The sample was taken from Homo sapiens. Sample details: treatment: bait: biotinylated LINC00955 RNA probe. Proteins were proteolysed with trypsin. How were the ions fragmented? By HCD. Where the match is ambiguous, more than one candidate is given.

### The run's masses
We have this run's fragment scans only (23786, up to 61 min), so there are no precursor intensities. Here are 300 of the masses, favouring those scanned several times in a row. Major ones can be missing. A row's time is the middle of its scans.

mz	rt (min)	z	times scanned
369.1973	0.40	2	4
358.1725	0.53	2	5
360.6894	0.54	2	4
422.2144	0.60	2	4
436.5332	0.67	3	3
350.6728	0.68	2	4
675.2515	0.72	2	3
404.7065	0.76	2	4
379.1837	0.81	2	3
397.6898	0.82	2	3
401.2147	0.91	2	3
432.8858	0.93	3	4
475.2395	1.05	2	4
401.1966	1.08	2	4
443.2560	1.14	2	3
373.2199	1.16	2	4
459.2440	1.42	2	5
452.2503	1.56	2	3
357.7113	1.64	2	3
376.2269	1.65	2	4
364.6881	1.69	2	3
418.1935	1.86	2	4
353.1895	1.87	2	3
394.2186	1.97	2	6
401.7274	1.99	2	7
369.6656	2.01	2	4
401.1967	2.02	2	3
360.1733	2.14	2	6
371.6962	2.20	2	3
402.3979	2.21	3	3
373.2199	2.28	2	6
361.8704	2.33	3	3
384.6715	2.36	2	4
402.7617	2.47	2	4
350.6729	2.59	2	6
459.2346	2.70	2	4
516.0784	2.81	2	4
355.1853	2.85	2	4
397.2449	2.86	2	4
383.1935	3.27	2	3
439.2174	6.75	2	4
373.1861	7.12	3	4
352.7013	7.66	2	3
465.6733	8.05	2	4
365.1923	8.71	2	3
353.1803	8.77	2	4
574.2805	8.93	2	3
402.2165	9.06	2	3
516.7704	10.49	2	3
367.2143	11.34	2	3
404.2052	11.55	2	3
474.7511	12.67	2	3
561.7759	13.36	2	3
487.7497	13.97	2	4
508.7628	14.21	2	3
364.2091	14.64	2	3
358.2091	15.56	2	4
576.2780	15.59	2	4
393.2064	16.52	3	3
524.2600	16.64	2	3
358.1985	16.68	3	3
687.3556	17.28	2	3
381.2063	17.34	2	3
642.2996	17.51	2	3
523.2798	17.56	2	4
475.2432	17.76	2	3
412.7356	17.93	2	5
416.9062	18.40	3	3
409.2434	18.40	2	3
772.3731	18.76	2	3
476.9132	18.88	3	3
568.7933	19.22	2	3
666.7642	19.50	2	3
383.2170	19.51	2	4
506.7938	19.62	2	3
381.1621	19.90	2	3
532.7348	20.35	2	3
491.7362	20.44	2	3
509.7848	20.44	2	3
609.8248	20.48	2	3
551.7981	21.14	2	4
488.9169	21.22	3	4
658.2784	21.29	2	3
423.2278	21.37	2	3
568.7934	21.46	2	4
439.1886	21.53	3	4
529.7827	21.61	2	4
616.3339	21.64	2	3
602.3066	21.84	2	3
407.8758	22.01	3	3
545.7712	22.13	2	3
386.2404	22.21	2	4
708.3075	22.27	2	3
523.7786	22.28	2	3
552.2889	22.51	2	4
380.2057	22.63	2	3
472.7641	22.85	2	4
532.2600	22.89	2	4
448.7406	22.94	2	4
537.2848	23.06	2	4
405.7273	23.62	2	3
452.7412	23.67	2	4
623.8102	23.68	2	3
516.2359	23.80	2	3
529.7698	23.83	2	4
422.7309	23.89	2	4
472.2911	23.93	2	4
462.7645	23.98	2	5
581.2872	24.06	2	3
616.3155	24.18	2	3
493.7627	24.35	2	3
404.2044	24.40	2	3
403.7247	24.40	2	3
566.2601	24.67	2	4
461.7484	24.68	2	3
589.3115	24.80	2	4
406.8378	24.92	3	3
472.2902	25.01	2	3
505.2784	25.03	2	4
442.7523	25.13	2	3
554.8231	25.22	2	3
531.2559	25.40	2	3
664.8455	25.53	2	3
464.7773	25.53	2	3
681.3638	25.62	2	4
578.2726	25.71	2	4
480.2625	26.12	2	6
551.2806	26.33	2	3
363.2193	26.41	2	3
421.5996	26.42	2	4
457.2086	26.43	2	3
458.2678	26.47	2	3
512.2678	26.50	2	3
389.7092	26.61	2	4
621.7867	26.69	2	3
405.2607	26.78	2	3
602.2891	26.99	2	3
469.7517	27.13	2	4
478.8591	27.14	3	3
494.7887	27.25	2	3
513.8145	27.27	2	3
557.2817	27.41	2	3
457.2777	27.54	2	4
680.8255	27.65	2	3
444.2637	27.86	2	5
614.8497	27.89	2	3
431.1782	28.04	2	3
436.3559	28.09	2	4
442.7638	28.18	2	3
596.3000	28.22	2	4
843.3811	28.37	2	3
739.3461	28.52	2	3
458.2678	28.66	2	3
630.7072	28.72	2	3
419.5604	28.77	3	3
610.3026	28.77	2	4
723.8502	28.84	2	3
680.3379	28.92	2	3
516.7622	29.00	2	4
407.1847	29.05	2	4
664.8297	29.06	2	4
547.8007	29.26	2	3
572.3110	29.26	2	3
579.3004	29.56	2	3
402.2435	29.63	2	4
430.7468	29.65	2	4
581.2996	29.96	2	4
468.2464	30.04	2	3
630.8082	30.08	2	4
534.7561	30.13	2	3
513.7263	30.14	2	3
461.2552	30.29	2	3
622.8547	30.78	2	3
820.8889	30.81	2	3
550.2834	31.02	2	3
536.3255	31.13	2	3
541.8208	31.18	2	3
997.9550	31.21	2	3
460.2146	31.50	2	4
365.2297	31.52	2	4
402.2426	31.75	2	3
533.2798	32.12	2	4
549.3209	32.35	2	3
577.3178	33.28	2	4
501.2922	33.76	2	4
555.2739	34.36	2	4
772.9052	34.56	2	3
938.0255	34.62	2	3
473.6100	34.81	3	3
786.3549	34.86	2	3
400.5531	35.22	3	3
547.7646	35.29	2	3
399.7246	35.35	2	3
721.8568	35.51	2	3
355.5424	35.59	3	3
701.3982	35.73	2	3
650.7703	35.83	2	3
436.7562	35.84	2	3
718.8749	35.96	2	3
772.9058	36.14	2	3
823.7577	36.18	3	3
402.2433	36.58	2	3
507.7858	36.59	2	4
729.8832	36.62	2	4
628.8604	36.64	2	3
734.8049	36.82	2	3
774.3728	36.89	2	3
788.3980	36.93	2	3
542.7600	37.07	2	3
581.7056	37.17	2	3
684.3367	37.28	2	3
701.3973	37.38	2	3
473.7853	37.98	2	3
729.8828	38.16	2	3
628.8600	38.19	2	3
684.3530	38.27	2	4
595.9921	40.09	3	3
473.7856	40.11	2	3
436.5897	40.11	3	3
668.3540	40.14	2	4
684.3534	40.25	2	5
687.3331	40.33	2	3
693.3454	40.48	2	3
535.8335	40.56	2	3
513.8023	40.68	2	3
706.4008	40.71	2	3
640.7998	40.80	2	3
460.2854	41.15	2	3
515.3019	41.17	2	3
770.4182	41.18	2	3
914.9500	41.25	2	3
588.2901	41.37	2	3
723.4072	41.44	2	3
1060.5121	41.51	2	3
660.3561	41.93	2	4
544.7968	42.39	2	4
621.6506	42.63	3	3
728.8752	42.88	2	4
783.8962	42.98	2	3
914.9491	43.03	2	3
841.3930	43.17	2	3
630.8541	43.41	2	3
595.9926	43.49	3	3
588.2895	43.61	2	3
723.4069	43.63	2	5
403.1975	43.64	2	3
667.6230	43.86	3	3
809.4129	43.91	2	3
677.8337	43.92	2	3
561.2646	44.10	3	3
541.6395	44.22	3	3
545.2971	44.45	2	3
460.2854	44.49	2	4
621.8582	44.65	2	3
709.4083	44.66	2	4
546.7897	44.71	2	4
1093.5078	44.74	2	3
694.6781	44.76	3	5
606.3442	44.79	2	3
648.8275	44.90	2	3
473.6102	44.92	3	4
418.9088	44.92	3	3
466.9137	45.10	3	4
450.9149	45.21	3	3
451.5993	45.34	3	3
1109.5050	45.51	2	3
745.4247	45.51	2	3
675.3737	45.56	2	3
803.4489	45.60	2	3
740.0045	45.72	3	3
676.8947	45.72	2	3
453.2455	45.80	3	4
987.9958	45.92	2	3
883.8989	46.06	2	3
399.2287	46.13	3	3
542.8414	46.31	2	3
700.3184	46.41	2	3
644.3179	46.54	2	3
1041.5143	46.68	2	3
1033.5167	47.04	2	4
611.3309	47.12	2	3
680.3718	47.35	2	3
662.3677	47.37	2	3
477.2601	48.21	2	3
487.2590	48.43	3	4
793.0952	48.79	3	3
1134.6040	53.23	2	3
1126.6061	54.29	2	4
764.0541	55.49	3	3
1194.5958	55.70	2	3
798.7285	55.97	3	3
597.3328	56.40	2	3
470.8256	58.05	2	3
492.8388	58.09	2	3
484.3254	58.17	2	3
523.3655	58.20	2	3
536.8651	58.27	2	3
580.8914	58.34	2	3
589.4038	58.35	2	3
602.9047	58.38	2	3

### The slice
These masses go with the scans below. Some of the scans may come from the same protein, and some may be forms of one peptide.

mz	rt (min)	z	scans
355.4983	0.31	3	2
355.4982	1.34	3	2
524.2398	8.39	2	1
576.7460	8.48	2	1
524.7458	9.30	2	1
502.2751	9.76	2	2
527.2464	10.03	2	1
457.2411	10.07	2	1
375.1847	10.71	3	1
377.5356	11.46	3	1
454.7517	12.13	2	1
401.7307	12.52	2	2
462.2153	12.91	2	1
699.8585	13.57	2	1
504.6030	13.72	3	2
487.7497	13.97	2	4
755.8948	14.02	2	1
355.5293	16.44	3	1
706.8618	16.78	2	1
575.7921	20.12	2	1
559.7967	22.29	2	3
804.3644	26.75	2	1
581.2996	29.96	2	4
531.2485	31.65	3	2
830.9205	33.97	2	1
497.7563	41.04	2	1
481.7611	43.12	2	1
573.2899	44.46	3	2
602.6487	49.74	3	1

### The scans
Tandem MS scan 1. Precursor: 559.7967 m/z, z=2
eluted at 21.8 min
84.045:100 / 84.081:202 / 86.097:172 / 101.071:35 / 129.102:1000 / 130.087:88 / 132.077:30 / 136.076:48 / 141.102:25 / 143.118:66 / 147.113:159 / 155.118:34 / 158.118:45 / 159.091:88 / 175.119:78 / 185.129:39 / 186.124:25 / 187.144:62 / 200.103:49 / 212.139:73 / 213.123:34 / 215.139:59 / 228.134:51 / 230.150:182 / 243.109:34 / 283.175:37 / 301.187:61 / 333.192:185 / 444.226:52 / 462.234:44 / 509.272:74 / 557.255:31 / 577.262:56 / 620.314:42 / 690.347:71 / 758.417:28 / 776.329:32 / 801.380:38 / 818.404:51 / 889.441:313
Top candidate: TKAQLDEWK
Conf.: high
Next best: none
Assignments: 84.045 imm(E-H2O), 84.081 imm(K-NH3), 86.097 imm(L/I), 101.071 imm(Q), 129.102 y1-H2O, 130.087 y1-NH3, 147.113 y1, 159.091 imm(W), 200.103 int(AQ), 212.139 b2-H2O, 213.123 b2-NH3, 230.150 b2, 283.175 b3-H2O, 301.187 b3, 333.192 y2, 444.226 y3-H2O, 462.234 y3, 509.272 y8 2+, 577.262 y4, 690.347 y5, 801.380 y6-NH3, 818.404 y6, 889.441 y7

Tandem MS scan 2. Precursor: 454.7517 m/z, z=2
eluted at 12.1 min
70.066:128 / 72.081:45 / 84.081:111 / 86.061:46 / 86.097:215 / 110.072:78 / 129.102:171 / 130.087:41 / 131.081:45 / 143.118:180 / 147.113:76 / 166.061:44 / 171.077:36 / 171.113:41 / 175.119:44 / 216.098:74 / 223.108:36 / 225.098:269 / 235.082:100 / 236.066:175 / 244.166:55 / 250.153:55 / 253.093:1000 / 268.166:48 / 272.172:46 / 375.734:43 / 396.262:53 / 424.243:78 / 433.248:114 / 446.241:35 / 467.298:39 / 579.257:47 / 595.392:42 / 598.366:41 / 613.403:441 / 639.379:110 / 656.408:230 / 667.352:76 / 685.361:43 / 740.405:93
Top candidate: DHPGLK[Carbamyl]AK
Conf.: very low
Next best: none
Assignments: 70.066 imm(P), 84.081 imm(K-NH3), 86.097 imm(L/I), 110.072 imm(H), 129.102 y1-H2O, 130.087 y1-NH3, 143.118 int(GL-CO), 147.113 y1, 171.113 int(GL), 225.098 a2, 235.082 b2-H2O, 253.093 b2, 268.166 int(PGL), 446.241 precursor-NH3 2+, 639.379 y6-NH3, 656.408 y6

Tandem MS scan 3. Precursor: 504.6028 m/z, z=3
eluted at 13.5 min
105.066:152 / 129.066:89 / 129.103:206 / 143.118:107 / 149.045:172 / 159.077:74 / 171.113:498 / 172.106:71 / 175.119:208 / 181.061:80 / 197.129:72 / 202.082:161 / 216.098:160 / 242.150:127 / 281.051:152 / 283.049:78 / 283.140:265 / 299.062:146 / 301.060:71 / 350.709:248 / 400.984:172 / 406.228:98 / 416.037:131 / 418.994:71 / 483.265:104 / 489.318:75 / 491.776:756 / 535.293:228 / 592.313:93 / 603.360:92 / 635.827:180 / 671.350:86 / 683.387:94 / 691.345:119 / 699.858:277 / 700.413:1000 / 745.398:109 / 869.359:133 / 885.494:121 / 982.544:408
Top candidate: LGASNSPGQPNSVKR
Conf.: high
Next best: none
Assignments: 129.066 int(GA), 143.118 a2, 159.077 int(AS), 171.113 b2, 175.119 y1, 202.082 int(SN), 216.098 int(GAS), 242.150 b3, 283.140 int(PGQ), 350.709 y6 2+, 406.228 y7-NH3 2+, 483.265 y9-NH3 2+, 489.318 y4, 491.776 y9 2+, 535.293 y10 2+, 592.313 y11 2+, 603.360 y5, 635.827 y12 2+, 671.350 y13 2+, 683.387 y6-NH3, 691.345 y14-NH3 2+, 699.858 y14 2+, 700.413 y6, 885.494 y8, 982.544 y9

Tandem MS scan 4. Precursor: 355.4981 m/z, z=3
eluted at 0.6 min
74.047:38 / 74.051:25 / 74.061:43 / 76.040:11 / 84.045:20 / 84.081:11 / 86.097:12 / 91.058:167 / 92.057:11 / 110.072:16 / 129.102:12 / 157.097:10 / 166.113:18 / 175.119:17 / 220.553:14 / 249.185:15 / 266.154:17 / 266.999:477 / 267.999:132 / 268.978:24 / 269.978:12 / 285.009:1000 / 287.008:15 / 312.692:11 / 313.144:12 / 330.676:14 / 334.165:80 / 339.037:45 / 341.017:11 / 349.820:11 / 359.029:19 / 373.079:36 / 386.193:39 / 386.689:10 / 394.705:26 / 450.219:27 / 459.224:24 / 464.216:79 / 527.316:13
Top candidate: M[Oxidation]EQEAERR
Conf.: fairly high
Next best: none
Assignments: 84.045 imm(E-H2O), 166.113 y2 2+, 175.119 y1, 266.154 y4 2+, 330.676 y5 2+, 334.165 precursor-CH4SO 3+, 349.820 precursor-NH3 3+, 386.193 y6-NH3 2+, 394.705 y6 2+, 450.219 y7-H2O 2+, 459.224 y7 2+

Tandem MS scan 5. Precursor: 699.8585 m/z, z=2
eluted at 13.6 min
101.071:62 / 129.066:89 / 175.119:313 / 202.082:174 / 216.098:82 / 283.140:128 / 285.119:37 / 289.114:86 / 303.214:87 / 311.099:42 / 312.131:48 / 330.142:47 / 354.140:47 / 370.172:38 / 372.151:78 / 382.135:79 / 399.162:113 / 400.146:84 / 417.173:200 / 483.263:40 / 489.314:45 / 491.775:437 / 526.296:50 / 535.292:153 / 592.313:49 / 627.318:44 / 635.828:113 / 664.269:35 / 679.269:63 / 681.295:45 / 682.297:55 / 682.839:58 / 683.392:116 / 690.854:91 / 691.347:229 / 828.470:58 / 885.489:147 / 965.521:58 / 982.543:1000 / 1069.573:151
Against scan 3, this peptide measures about 113.08 Da lighter. Recurring here: that scan's y1, y4, y8, y9, y9 2+, y10 2+, y11 2+ and y12 2+. Shifted by that mass: scan 3's b3 to 129.066 (b2 here).
Top candidate: GASNSPGQPNSVKR
Conf.: high
Next best: none
Assignments: 101.071 a2, 129.066 b2, 175.119 y1, 202.082 int(SN), 216.098 b3, 283.140 int(PGQ), 289.114 int(SNS), 303.214 y2, 312.131 b4-H2O, 330.142 b4, 370.172 int(SPGQ), 399.162 b5-H2O, 400.146 b5-NH3, 417.173 b5, 483.263 y9-NH3 2+, 489.314 y4, 491.775 y9 2+, 526.296 int(PNSVK), 535.292 y10 2+, 592.313 y11 2+, 627.318 y12-NH3 2+, 635.828 y12 2+, 681.295 b8-H2O, 690.854 precursor-H2O 2+, 691.347 precursor-NH3 2+, 828.470 y7, 885.489 y8, 965.521 y9-NH3, 982.543 y9, 1069.573 y10

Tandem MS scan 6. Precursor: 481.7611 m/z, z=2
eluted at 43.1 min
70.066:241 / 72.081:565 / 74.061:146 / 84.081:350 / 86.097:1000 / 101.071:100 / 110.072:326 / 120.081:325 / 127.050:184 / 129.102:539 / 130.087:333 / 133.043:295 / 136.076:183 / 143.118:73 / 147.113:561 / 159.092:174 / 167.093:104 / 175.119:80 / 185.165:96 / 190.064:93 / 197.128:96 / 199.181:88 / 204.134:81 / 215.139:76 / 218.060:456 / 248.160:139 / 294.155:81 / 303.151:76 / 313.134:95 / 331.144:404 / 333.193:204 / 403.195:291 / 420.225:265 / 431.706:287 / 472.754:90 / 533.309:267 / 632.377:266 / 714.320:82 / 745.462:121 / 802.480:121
Top candidate: C[Carbamidomethyl]GLVLSWK
Conf.: high
Next best: none
Assignments: 72.081 imm(V), 84.081 imm(K-NH3), 86.097 imm(L/I), 129.102 y1-H2O, 130.087 y1-NH3, 133.043 a1, 147.113 y1, 159.092 imm(W), 190.064 a2, 218.060 b2, 303.151 a3, 313.134 b3-H2O, 331.144 b3, 333.193 y2, 403.195 y3-NH3, 420.225 y3, 472.754 precursor-H2O 2+, 533.309 y4, 632.377 y5, 745.462 y6, 802.480 y7

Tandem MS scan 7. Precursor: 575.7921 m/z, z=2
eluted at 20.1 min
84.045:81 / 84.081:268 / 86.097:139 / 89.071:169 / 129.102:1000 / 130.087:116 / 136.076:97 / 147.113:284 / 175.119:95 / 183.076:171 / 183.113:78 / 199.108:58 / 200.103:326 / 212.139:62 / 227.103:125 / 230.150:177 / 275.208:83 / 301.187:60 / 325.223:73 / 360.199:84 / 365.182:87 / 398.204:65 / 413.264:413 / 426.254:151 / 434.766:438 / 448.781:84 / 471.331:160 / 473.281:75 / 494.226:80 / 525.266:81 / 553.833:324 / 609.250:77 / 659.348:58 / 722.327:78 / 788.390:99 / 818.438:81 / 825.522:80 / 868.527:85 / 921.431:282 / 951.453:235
Relative to scan 1, this peptide measures about 31.99 Da heavier. The peaks in common include scan 1's b2, b3 and y1. Moved by the same mass, divided by the ion's charge: that scan's y2 to 365.182, y3 to 494.226, y4 to 609.250, y7 to 921.431, y8 2+ to 525.266.
Top candidate: TKAQLDEW[Dioxidation]K
Conf.: fairly high
Next best: none
Assignments: 84.045 imm(E-H2O), 84.081 imm(K-NH3), 86.097 imm(L/I), 129.102 y1-H2O, 130.087 y1-NH3, 147.113 y1, 212.139 b2-H2O, 230.150 b2, 301.187 b3, 365.182 y2, 494.226 y3, 525.266 y8 2+, 609.250 y4, 921.431 y7

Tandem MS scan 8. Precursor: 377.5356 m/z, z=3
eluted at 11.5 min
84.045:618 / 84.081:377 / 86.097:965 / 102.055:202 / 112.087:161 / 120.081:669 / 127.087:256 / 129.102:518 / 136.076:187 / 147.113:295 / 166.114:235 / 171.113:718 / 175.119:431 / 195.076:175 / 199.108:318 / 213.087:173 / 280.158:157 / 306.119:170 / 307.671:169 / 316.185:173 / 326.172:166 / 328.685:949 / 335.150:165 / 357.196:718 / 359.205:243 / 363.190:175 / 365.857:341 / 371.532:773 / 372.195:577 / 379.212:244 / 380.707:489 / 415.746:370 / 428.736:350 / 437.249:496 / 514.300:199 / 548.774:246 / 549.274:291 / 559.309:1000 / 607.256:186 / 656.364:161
Top candidate: QEIEK[Carbamyl]ERR
Conf.: fairly high
Next best: none
Assignments: 84.045 imm(E-H2O), 86.097 imm(L/I), 102.055 imm(E), 112.087 imm(R-NH3), 166.114 y2 2+, 175.119 y1, 307.671 y4-NH3 2+, 316.185 y4 2+, 371.532 precursor-H2O 3+, 372.195 y5-NH3 2+, 380.707 y5 2+, 428.736 y6-NH3 2+, 437.249 y6 2+

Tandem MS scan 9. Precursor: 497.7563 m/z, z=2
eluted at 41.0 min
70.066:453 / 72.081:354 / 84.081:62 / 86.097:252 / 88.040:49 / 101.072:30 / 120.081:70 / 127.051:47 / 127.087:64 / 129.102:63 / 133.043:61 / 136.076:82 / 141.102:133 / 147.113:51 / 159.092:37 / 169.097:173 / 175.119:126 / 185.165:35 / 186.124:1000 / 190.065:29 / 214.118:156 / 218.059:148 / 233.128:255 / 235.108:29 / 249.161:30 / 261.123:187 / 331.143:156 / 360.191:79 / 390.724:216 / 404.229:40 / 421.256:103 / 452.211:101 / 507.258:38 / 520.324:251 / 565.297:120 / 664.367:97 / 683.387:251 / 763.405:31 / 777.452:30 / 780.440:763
Relative to scan 6, this peptide measures about 31.99 Da heavier. The peaks in common include that scan's b2, b3 and y1. Moved by the same mass: that scan's y3 to 452.211, y4 to 565.297, y5 to 664.367, y6 to 777.452.
Top candidate: C[Carbamidomethyl]GLVLSW[Dioxidation]K
Conf.: medium
Next best: none
Assignments: 72.081 imm(V), 84.081 imm(K-NH3), 86.097 imm(L/I), 129.102 y1-H2O, 133.043 a1, 147.113 y1, 159.092 imm(W), 190.065 a2, 218.059 b2, 331.143 b3, 452.211 y3, 565.297 y4, 664.367 y5, 777.452 y6

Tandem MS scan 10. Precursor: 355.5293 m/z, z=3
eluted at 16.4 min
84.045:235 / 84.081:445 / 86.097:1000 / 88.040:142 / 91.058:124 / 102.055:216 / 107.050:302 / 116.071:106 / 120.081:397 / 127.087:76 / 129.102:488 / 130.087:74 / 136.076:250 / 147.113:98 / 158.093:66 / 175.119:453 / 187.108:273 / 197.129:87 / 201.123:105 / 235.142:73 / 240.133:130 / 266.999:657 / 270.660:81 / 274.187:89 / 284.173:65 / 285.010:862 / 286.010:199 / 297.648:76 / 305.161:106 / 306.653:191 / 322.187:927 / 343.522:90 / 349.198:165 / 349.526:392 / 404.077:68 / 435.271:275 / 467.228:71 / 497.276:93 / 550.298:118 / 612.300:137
Top candidate: EKKEDIFR
Conf.: high
Next best: none
Assignments: 84.045 imm(E-H2O), 84.081 imm(K-NH3), 86.097 imm(L/I), 88.040 imm(D), 102.055 a1, 120.081 imm(F), 158.093 y1-NH3, 175.119 y1, 240.133 b2-H2O, 305.161 y2-NH3, 306.653 b5-H2O 2+, 322.187 y2, 349.526 precursor-H2O 3+, 435.271 y3, 497.276 b4-H2O, 550.298 y4, 612.300 b5-H2O

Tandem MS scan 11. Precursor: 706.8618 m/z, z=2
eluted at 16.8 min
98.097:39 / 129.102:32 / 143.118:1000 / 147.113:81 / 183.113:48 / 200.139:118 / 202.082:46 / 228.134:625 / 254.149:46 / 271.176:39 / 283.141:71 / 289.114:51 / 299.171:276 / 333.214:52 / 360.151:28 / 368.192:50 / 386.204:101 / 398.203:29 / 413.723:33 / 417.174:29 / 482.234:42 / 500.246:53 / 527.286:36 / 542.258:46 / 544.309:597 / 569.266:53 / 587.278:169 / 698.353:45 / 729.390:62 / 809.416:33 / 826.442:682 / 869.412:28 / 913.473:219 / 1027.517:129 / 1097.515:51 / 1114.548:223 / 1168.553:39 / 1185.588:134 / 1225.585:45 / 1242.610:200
Top candidate: [Carbamidomethyl]-LGASNSPGQPNSVK
Conf.: fairly high
Next best: none
Assignments: 129.102 y1-H2O, 143.118 a1, 147.113 y1, 200.139 a2, 202.082 int(SN), 228.134 b2, 271.176 a3, 283.141 int(PGQ), 289.114 int(SNS), 299.171 b3, 333.214 y3, 360.151 int(ASNS), 368.192 b4-H2O, 386.204 b4, 398.203 int(PNSV), 413.723 y8 2+, 482.234 b5-H2O, 500.246 b5, 527.286 y5-NH3, 544.309 y5, 569.266 b6-H2O, 587.278 b6, 698.353 precursor-NH3 2+, 729.390 y7, 809.416 y8-NH3, 826.442 y8, 869.412 b9, 913.473 y9, 1027.517 y10, 1097.515 y11-NH3, 1114.548 y11, 1168.553 y12-NH3, 1185.588 y12, 1225.585 y13-NH3, 1242.610 y13

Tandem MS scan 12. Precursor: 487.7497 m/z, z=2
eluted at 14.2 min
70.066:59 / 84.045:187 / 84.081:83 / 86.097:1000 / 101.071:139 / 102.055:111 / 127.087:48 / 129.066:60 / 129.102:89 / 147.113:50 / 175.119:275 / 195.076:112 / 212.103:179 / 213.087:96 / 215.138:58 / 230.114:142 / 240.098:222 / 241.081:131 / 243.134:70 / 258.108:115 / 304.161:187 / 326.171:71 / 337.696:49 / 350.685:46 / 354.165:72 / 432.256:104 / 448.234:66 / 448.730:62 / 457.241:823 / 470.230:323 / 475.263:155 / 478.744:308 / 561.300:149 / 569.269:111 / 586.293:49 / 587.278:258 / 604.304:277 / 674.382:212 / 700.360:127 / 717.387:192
Top candidate: QEIEK[Carbamyl]ER
Conf.: fairly high
Next best: none
Assignments: 84.045 imm(E-H2O), 86.097 imm(L/I), 101.071 a1, 102.055 imm(E), 175.119 y1, 215.138 int(EI-CO), 230.114 a2, 240.098 b2-H2O, 241.081 b2-NH3, 243.134 int(EI), 258.108 b2, 304.161 y2, 350.685 y5-NH3 2+, 354.165 b3-NH3, 475.263 y3, 478.744 precursor-H2O 2+, 586.293 y4-H2O, 587.278 y4-NH3, 604.304 y4, 700.360 y5-NH3, 717.387 y5

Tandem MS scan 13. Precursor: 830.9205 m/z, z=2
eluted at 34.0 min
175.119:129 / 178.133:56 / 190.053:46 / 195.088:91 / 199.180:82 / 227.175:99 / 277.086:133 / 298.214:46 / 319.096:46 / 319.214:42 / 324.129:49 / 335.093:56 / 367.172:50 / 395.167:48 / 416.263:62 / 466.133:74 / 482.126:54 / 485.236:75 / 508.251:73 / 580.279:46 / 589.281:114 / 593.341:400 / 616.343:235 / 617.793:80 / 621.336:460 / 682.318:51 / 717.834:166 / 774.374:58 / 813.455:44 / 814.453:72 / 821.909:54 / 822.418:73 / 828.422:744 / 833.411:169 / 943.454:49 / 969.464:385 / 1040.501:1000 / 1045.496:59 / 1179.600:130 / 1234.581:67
Top candidate: LLAEGHPDPDAELQR
Conf.: high
Next best: none
Assignments: 175.119 y1, 195.088 int(GH), 199.180 a2, 227.175 b2, 298.214 b3, 324.129 int(EGH), 395.167 int(AEGH), 416.263 y3, 580.279 y10-H2O 2+, 589.281 y10 2+, 593.341 a6, 616.343 y5, 617.793 y11 2+, 621.336 b6, 682.318 y12 2+, 717.834 y13 2+, 774.374 y14 2+, 821.909 precursor-H2O 2+, 828.422 y7, 833.411 b8, 943.454 y8, 1040.501 y9, 1045.496 b10, 1234.581 y11

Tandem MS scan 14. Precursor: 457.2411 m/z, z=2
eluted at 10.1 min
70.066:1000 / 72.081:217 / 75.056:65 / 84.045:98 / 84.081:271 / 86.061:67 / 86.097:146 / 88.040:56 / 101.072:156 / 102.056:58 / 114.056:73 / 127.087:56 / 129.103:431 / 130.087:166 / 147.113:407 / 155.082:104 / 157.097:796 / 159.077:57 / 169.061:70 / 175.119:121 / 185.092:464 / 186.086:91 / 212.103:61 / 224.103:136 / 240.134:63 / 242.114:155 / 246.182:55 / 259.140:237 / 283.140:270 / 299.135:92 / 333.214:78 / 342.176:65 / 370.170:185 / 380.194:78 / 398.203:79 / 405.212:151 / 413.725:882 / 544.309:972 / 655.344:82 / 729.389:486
Against scan 11, this peptide measures about 499.24 Da lighter. Shared peaks include scan 11's y1, y3, y5, y7 and y8 2+. Moved by the same mass: scan 11's b9 to 370.170 (b4 here).
Top candidate: SPGQPNSVK
Conf.: high
Next best: none
Assignments: 70.066 imm(P), 72.081 imm(V), 84.045 imm(Q-NH3), 84.081 imm(K-NH3), 101.072 imm(Q), 127.087 int(PG-CO), 129.103 y1-H2O, 130.087 y1-NH3, 147.113 y1, 155.082 int(PG), 157.097 a2, 185.092 b2, 186.086 int(GQ), 212.103 int(PN), 224.103 b3-H2O, 242.114 b3, 246.182 y2, 283.140 int(PGQ), 299.135 int(PNS), 333.214 y3, 342.176 a4, 370.170 b4, 380.194 int(PGQP), 398.203 int(PNSV), 405.212 y8-NH3 2+, 413.725 y8 2+, 544.309 y5, 655.344 y6-NH3, 729.389 y7

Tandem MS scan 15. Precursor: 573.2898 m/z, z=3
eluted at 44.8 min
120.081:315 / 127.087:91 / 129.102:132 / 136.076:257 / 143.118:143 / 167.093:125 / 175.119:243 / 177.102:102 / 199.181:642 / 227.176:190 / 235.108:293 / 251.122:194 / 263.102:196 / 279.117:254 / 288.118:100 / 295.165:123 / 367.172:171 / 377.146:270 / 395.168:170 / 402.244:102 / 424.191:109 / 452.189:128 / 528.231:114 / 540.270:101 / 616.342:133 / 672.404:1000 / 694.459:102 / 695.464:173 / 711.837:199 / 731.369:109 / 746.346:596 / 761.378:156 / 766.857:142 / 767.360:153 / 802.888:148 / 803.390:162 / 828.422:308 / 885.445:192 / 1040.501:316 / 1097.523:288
Top candidate: LLAEGHPD[Carbamidomethyl]PDAELQR
Conf.: very low
Next best: LLAEGH[Carbamidomethyl]PDPDAELQR - very low; LLAE[Carbamidomethyl]GHPDPDAELQR - very low
Assignments under the best match: 175.119 y1, 199.181 a2, 227.176 b2, 395.168 int(AEGH), 616.342 y5, 731.369 y6, 746.346 y13 2+, 802.888 y14 2+, 803.390 y14 2+ iso1, 828.422 y7, 1097.523 y9

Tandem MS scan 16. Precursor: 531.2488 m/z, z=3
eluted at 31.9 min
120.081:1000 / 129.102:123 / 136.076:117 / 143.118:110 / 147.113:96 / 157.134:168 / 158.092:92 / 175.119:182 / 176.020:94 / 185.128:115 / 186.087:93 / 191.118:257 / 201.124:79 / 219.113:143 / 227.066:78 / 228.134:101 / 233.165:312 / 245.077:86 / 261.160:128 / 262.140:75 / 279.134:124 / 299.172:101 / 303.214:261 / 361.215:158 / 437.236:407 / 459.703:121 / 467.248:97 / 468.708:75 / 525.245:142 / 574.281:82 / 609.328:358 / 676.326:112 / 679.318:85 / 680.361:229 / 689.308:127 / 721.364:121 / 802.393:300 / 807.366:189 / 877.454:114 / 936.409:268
Top candidate: EDINAIEMEEDKR
Conf.: high
Next best: none
Assignments: 158.092 y1-NH3, 175.119 y1, 227.066 b2-H2O, 245.077 b2, 299.172 int(INA), 303.214 y2, 459.703 y7-H2O 2+, 468.708 y7 2+, 525.245 y8 2+, 676.326 y5, 807.366 y6, 936.409 y7

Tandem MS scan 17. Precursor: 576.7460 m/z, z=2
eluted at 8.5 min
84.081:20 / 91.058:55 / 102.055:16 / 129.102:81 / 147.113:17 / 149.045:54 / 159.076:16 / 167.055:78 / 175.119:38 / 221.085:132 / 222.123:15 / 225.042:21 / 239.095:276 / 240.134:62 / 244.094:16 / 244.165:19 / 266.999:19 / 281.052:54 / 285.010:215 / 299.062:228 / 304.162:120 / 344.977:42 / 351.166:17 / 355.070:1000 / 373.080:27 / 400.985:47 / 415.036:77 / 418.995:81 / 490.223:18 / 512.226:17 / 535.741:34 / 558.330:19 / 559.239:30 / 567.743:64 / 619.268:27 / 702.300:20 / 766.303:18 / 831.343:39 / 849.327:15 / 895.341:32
Top candidate: EKEM[Oxidation]EADER
Conf.: fairly high
Next best: none
Assignments: 84.081 imm(K-NH3), 102.055 a1, 175.119 y1, 240.134 b2-H2O, 304.162 y2, 490.223 y4, 512.226 y8 2+, 567.743 precursor-H2O 2+, 619.268 y5, 702.300 y6-CH4SO, 766.303 y6, 831.343 y7-CH4SO, 849.327 b7, 895.341 y7

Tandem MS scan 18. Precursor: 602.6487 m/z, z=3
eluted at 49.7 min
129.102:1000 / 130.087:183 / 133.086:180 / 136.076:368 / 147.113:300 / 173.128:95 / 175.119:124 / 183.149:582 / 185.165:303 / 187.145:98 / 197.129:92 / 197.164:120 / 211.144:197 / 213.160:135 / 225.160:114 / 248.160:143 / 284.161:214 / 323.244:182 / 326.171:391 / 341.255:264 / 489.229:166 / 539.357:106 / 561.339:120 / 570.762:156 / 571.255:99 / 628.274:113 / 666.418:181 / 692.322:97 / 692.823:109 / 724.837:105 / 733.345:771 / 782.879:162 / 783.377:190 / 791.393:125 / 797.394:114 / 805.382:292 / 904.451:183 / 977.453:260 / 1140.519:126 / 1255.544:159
Top candidate: KLVPLDYGEDDKNATK
Conf.: high
Next best: none
Assignments: 129.102 y1-H2O, 130.087 y1-NH3, 136.076 imm(Y), 147.113 y1, 185.165 int(LV-CO), 197.129 int(VP), 211.144 b4-NH3 2+, 213.160 int(LV), 225.160 b2-NH3, 248.160 y2, 323.244 b3-H2O, 326.171 int(PLD), 341.255 b3, 489.229 y9 2+, 561.339 y5, 570.762 y10 2+, 628.274 y11 2+, 666.418 b6, 724.837 y13-NH3 2+, 733.345 y13 2+, 782.879 y14 2+, 783.377 y14 2+ iso1, 791.393 y7, 977.453 y9, 1140.519 y10, 1255.544 y11

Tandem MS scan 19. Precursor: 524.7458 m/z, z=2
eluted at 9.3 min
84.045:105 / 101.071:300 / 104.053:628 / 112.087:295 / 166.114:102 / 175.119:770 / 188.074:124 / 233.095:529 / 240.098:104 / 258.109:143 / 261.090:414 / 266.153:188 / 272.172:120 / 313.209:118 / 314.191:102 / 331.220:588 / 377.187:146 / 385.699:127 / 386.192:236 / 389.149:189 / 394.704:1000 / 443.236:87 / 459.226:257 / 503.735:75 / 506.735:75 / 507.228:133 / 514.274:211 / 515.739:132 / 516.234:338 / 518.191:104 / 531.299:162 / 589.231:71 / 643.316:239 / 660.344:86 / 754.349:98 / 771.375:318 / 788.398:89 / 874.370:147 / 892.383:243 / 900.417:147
Compared with scan 4, this peptide measures about 16.00 Da lighter. Recurring here: scan 4's y1, y4 2+, y6 2+ and y7 2+.
Top candidate: MEQEAERR
Conf.: high
Next best: none
Assignments: 84.045 imm(E-H2O), 101.071 imm(Q), 104.053 imm(M), 112.087 imm(R-NH3), 175.119 y1, 233.095 a2, 240.098 int(EQ-H2O), 258.109 int(EQ), 261.090 b2, 266.153 y4 2+, 313.209 y2-H2O, 314.191 y2-NH3, 331.220 y2, 385.699 y6-H2O 2+, 386.192 y6-NH3 2+, 389.149 b3, 394.704 y6 2+, 443.236 y3-NH3, 459.226 y7 2+, 514.274 y4-NH3, 515.739 precursor-H2O 2+, 516.234 precursor-NH3 2+, 518.191 b4, 531.299 y4, 589.231 b5, 643.316 y5-NH3, 660.344 y5, 771.375 y6-NH3, 788.398 y6, 874.370 b7, 900.417 y7-NH3

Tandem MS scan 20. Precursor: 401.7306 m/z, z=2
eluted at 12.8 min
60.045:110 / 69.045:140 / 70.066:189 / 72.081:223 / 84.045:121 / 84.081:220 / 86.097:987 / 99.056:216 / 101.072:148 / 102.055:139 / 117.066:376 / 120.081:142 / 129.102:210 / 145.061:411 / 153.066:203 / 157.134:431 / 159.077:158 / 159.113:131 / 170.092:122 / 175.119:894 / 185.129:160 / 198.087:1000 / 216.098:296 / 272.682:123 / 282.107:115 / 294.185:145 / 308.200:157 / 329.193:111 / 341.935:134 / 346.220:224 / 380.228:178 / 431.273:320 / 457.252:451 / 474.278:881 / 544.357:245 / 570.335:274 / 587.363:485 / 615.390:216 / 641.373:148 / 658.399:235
Top candidate: GSALQK[Carbamyl]R
Conf.: fairly high
Next best: none
Assignments: 60.045 imm(S), 84.045 imm(Q-NH3), 86.097 imm(L/I), 101.072 imm(Q), 117.066 a2, 145.061 b2, 157.134 int(AL-CO), 159.077 int(SA), 175.119 y1, 185.129 int(AL), 198.087 b3-H2O, 216.098 b3, 294.185 y4 2+, 329.193 y2-NH3, 346.220 y2, 457.252 y3-NH3, 474.278 y3, 570.335 y4-NH3, 587.363 y4, 641.373 y5-NH3, 658.399 y5

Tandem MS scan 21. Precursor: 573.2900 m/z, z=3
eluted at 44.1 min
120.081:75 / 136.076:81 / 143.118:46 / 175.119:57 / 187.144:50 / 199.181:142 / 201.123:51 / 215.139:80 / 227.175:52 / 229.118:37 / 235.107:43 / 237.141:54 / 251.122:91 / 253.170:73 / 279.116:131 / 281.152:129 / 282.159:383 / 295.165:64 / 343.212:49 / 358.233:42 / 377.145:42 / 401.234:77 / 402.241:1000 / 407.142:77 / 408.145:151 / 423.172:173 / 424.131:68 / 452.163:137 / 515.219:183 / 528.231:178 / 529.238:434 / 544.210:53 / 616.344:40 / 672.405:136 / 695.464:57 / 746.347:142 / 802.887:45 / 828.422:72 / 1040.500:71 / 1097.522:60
Top candidate: LLAEGHPD[Carbamidomethyl]PDAELQR
Conf.: very low
Next best: LLAEGH[Carbamidomethyl]PDPDAELQR - very low; LLAE[Carbamidomethyl]GHPDPDAELQR - very low
Assignments under the best match: 175.119 y1, 199.181 a2, 227.175 b2, 616.344 y5, 746.347 y13 2+, 802.887 y14 2+, 828.422 y7, 1097.522 y9

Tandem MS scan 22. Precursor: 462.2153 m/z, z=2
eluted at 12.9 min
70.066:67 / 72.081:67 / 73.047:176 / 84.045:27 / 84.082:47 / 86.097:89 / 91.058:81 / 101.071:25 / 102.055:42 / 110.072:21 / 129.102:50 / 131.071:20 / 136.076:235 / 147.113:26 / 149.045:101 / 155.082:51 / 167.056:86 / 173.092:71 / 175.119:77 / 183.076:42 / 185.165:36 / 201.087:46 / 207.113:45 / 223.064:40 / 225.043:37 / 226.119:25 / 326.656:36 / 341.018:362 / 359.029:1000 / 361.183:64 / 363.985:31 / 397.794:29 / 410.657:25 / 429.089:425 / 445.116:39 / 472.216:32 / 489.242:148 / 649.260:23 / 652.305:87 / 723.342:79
Top candidate: EAAYQE[Carbamidomethyl]R
Conf.: fairly high
Next best: none
Assignments: 84.045 imm(E-H2O), 101.071 imm(Q), 102.055 a1, 136.076 imm(Y), 173.092 a2, 175.119 y1, 183.076 b2-H2O, 201.087 b2, 326.656 y4 2+, 361.183 y2, 472.216 y3-NH3, 489.242 y3, 652.305 y4, 723.342 y5

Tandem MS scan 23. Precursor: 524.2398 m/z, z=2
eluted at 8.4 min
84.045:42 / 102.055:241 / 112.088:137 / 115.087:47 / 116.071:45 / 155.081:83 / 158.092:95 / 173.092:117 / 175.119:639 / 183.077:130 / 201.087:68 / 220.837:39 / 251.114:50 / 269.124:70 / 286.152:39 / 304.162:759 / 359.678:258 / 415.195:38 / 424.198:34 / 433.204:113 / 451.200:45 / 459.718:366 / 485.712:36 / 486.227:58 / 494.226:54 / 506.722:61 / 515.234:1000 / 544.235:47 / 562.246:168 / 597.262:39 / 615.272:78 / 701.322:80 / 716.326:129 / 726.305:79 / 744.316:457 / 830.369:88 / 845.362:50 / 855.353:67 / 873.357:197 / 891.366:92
Top candidate: EAEREEER
Conf.: high
Next best: none
Assignments: 84.045 imm(E-H2O), 102.055 a1, 112.088 imm(R-NH3), 158.092 y1-NH3, 173.092 a2, 175.119 y1, 183.077 b2-H2O, 201.087 b2, 286.152 y2-H2O, 304.162 y2, 359.678 y5 2+, 415.195 y3-H2O, 424.198 y6 2+, 433.204 y3, 451.200 y7-NH3 2+, 459.718 y7 2+, 486.227 b4, 515.234 precursor-H2O 2+, 544.235 y4-H2O, 562.246 y4, 597.262 b5-H2O, 615.272 b5, 701.322 y5-NH3, 726.305 b6-H2O, 744.316 b6, 830.369 y6-NH3, 845.362 a7, 855.353 b7-H2O, 873.357 b7

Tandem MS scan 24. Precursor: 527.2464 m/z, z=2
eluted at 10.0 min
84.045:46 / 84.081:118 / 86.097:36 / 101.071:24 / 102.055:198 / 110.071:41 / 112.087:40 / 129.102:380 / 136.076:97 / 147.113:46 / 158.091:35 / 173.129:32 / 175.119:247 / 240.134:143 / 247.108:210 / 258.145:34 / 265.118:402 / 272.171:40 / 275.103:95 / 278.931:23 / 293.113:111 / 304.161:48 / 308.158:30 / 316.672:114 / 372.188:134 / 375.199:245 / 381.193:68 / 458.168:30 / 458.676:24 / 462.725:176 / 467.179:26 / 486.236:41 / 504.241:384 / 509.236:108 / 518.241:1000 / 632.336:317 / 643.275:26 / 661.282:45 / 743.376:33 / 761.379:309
Top candidate: EYEKEAER
Conf.: high
Next best: none
Assignments: 84.045 imm(E-H2O), 84.081 imm(K-NH3), 102.055 a1, 112.087 imm(R-NH3), 136.076 imm(Y), 158.091 y1-NH3, 175.119 y1, 240.134 int(EK-H2O), 258.145 int(EK), 265.118 a2, 275.103 b2-H2O, 293.113 b2, 304.161 y2, 308.158 y5-NH3 2+, 316.672 y5 2+, 372.188 y6-H2O 2+, 375.199 y3, 381.193 y6 2+, 462.725 y7 2+, 486.236 y4-H2O, 504.241 y4, 518.241 precursor-H2O 2+, 632.336 y5, 661.282 b5-H2O, 761.379 y6

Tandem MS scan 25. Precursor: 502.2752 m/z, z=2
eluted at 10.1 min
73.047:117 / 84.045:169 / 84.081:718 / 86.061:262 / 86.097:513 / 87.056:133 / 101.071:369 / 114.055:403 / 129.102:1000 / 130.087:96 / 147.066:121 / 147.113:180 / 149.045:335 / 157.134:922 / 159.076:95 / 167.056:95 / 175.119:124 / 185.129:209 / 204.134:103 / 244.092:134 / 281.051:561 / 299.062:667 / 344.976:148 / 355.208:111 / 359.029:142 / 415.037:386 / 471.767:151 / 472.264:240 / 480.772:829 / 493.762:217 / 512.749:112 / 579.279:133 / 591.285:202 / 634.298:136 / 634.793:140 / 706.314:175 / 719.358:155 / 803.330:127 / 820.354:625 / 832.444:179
Top candidate: unassigned

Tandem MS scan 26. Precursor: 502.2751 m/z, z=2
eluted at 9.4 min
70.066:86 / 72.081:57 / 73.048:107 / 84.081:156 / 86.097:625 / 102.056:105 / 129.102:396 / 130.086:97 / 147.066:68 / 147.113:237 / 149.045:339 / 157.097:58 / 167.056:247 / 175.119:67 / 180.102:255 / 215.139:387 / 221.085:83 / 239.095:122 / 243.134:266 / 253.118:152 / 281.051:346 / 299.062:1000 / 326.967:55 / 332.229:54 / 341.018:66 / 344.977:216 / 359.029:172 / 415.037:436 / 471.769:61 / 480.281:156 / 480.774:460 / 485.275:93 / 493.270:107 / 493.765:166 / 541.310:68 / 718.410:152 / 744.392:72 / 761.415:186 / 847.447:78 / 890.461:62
Top candidate: LEEEK[Carbamyl]GKK
Conf.: medium
Next best: none
Assignments: 84.081 imm(K-NH3), 86.097 imm(L/I), 102.056 imm(E), 129.102 y1-H2O, 130.086 y1-NH3, 147.113 y1, 215.139 a2, 243.134 b2, 332.229 y3, 493.270 precursor-H2O 2+, 493.765 precursor-NH3 2+, 744.392 y6-NH3, 761.415 y6, 890.461 y7

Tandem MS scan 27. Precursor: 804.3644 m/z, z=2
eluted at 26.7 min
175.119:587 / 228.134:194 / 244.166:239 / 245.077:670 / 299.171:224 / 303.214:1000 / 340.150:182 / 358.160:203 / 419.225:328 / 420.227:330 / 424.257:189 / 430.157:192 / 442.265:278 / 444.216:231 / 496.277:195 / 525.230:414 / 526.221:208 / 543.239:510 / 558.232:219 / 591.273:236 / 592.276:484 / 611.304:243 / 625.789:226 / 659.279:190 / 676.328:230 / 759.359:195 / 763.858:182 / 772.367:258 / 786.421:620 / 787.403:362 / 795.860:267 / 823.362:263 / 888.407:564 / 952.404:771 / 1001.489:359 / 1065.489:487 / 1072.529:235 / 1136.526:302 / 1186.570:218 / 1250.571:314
Compared with scan 16, the neutral mass is about 15.99 Da heavier. Shared peaks include scan 16's b2, y1, y2 and y5. Moved by the same mass: that scan's y6 to 823.362, y7 to 952.404.
Top candidate: EDINAIEM[Oxidation]EEDKR
Conf.: high
Next best: none
Assignments: 175.119 y1, 228.134 int(IN), 245.077 b2, 299.171 int(INA), 303.214 y2, 340.150 b3-H2O, 358.160 b3, 525.230 b5-H2O, 543.239 b5, 625.789 y10 2+, 676.328 y5, 759.359 y6-CH4SO, 772.367 precursor-CH4SO 2+, 823.362 y6, 888.407 y7-CH4SO, 952.404 y7, 1001.489 y8-CH4SO, 1065.489 y8, 1072.529 y9-CH4SO, 1136.526 y9, 1186.570 y10-CH4SO, 1250.571 y10

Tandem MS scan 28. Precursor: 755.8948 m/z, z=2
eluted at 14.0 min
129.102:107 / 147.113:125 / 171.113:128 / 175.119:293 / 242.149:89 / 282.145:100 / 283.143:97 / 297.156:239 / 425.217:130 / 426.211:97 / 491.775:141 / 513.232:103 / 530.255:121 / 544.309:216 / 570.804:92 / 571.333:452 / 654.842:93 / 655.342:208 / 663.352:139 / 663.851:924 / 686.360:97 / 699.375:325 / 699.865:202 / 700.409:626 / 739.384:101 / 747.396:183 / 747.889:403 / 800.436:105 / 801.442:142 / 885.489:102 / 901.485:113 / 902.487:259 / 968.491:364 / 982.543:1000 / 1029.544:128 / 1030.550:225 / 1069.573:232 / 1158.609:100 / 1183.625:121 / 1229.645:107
Top candidate: [Carbamyl]-AAPAQQTTQPGGGKR
Conf.: medium
Next best: none
Assignments: 175.119 y1, 283.143 b3, 571.333 y6, 654.842 y13-NH3 2+, 663.352 y13 2+, 800.436 y8, 901.485 y9, 1029.544 y10

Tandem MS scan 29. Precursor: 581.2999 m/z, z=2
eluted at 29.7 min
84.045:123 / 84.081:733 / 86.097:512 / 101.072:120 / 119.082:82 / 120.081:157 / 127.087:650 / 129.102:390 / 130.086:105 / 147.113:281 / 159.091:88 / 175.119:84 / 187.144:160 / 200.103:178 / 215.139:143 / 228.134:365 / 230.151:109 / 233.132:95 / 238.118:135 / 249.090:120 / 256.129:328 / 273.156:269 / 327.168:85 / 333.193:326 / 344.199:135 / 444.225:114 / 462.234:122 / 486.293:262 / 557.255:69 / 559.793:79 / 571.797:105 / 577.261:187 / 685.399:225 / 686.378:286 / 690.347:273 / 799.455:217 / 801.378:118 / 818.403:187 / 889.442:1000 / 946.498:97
Compared with scan 1, the neutral mass is about 43.01 Da heavier. Shared peaks include scan 1's y1, y2, y3, y4, y5, y6 and y7. Moved by the same mass: that scan's b2 to 273.156.
Top candidate: TK[Carbamyl]AQLDEWK
Conf.: fairly high
Next best: none
Assignments: 84.045 imm(E-H2O), 84.081 imm(K-NH3), 86.097 imm(L/I), 101.072 imm(Q), 129.102 y1-H2O, 130.086 y1-NH3, 147.113 y1, 159.091 imm(W), 200.103 int(AQ), 256.129 b2-NH3, 273.156 b2, 327.168 b3-NH3, 333.193 y2, 444.225 y3-H2O, 462.234 y3, 577.261 y4, 690.347 y5, 801.378 y6-NH3, 818.403 y6, 889.442 y7

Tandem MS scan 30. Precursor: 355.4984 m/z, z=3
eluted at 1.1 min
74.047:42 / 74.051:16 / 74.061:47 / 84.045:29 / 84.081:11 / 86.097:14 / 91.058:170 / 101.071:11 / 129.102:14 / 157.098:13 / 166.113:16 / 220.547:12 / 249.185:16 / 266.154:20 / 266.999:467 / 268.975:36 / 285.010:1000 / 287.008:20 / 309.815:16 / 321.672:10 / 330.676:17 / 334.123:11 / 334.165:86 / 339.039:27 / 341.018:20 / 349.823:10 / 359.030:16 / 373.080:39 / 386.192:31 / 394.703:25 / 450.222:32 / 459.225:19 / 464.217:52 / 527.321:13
The same precursor as scan 4. The peaks in common include scan 4's y2 2+, y4 2+, y5 2+, y6 2+ and y7 2+.
Top candidate: M[Oxidation]EQEAERR
Conf.: fairly high
Next best: none
Assignments: 84.045 imm(E-H2O), 101.071 imm(Q), 166.113 y2 2+, 266.154 y4 2+, 321.672 y5-H2O 2+, 330.676 y5 2+, 334.165 precursor-CH4SO 3+, 349.823 precursor-NH3 3+, 386.192 y6-NH3 2+, 394.703 y6 2+, 450.222 y7-H2O 2+, 459.225 y7 2+

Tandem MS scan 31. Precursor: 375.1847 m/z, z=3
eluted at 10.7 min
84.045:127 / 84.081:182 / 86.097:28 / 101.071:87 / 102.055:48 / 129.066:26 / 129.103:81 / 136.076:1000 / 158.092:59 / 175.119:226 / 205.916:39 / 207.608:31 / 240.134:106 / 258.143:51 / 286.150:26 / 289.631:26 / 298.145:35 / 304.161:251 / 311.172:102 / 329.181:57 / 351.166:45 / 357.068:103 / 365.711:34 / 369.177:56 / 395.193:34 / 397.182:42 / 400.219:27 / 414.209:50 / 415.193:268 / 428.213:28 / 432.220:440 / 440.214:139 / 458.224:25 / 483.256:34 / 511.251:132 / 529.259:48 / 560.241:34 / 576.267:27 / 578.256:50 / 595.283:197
Top candidate: EKEAAYQER
Conf.: fairly high
Next best: none
Assignments: 84.045 imm(E-H2O), 84.081 imm(K-NH3), 101.071 imm(Q), 102.055 a1, 136.076 imm(Y), 158.092 y1-NH3, 175.119 y1, 207.608 y3-H2O 2+, 240.134 b2-H2O, 258.143 b2, 286.150 y2-H2O, 289.631 y4-NH3 2+, 298.145 y4 2+, 304.161 y2, 311.172 int(KEA-H2O), 329.181 int(KEA), 400.219 int(KEAA), 414.209 y3-H2O, 415.193 y3-NH3, 432.220 y3, 440.214 b4-H2O, 458.224 b4, 511.251 b5-H2O, 529.259 b5, 578.256 y4-NH3, 595.283 y4

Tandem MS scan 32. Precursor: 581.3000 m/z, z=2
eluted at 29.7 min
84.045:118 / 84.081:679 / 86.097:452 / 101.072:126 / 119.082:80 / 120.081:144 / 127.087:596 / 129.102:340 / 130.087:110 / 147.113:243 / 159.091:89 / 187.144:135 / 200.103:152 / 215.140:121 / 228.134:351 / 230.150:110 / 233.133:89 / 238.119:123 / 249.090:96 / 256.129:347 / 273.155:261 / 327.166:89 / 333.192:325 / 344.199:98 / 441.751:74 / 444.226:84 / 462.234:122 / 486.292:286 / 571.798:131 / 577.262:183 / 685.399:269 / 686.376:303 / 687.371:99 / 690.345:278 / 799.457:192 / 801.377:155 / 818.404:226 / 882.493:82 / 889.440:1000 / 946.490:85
The same precursor as scan 29 and at about the same time. Recurring here: scan 29's b2, y1, y2, y3, y4, y5, y6 and y7.
Top candidate: TK[Carbamyl]AQLDEWK
Conf.: fairly high
Next best: none
Assignments: 84.045 imm(E-H2O), 84.081 imm(K-NH3), 86.097 imm(L/I), 101.072 imm(Q), 129.102 y1-H2O, 130.087 y1-NH3, 147.113 y1, 159.091 imm(W), 200.103 int(AQ), 256.129 b2-NH3, 273.155 b2, 327.166 b3-NH3, 333.192 y2, 444.226 y3-H2O, 462.234 y3, 577.262 y4, 690.345 y5, 801.377 y6-NH3, 818.404 y6, 889.440 y7

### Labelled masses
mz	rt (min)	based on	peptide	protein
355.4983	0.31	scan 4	M[Oxidation]EQEAERR	RBM25
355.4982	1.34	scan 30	M[Oxidation]EQEAERR	RBM25
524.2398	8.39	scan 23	EAEREEER	RBM25
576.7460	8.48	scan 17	EKEM[Oxidation]EADER	RBM25
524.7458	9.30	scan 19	MEQEAERR	RBM25
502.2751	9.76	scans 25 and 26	LEEEK[Carbamyl]GKK (uncertain)	RBM25, if the peptide is right
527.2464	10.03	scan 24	EYEKEAER	RBM25
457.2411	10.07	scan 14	SPGQPNSVK	RBM25
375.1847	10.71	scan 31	EKEAAYQER	RBM25
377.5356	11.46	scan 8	QEIEK[Carbamyl]ERR	RBM25
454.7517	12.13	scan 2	DHPGLK[Carbamyl]AK (only a guess)	RBM25, if the peptide is right
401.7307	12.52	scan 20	GSALQK[Carbamyl]R	RBM25
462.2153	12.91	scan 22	EAAYQE[Carbamidomethyl]R	RBM25
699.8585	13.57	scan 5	GASNSPGQPNSVKR	RBM25
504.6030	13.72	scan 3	LGASNSPGQPNSVKR	RBM25
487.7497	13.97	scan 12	QEIEK[Carbamyl]ER	RBM25 (or a close relative)
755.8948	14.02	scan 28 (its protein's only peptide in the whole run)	[Carbamyl]-AAPAQQTTQPGGGKR (uncertain)	THUMPD1, if the peptide is right (rests on one peptide)
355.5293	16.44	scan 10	EKKEDIFR	RBM25
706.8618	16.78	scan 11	[Carbamidomethyl]-LGASNSPGQPNSVK	RBM25
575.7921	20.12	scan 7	TKAQLDEW[Dioxidation]K	RBM25
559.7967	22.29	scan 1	TKAQLDEWK	RBM25
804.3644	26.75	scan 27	EDINAIEM[Oxidation]EEDKR	RBM25
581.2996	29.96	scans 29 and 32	TK[Carbamyl]AQLDEWK	RBM25
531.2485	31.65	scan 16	EDINAIEMEEDKR	RBM25
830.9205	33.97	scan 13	LLAEGHPDPDAELQR	RBM25
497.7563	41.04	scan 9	C[Carbamidomethyl]GLVLSW[Dioxidation]K (uncertain)	RBM25, if the peptide is right
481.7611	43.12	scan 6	C[Carbamidomethyl]GLVLSWK	RBM25
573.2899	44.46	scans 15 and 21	LLAEGHPD[Carbamidomethyl]PDAELQR (only a guess)	RBM25, if the peptide is right
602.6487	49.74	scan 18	KLVPLDYGEDDKNATK	RBM25

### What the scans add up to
- Scans 1, 3, 4, 5, 6, 7, 8, 10, 11, 12, 13, 14, 16, 17, 18, 19, 20, 22, 23, 24, 27, 29, 30, 31 and 32: 19 peptides of RNA-binding protein 25 (RBM25, P49756). These scans cover residues 110-117, 165-173, 239-246, 262-274, 303-310, 452-460, 474-485, 515-521, 526-534, 550-572, 672-686 and 711-726 of its 843 residues. 1 of the peptides could also come from a close relative. Scans 2, 9, 15, 21 and 26 may belong here too.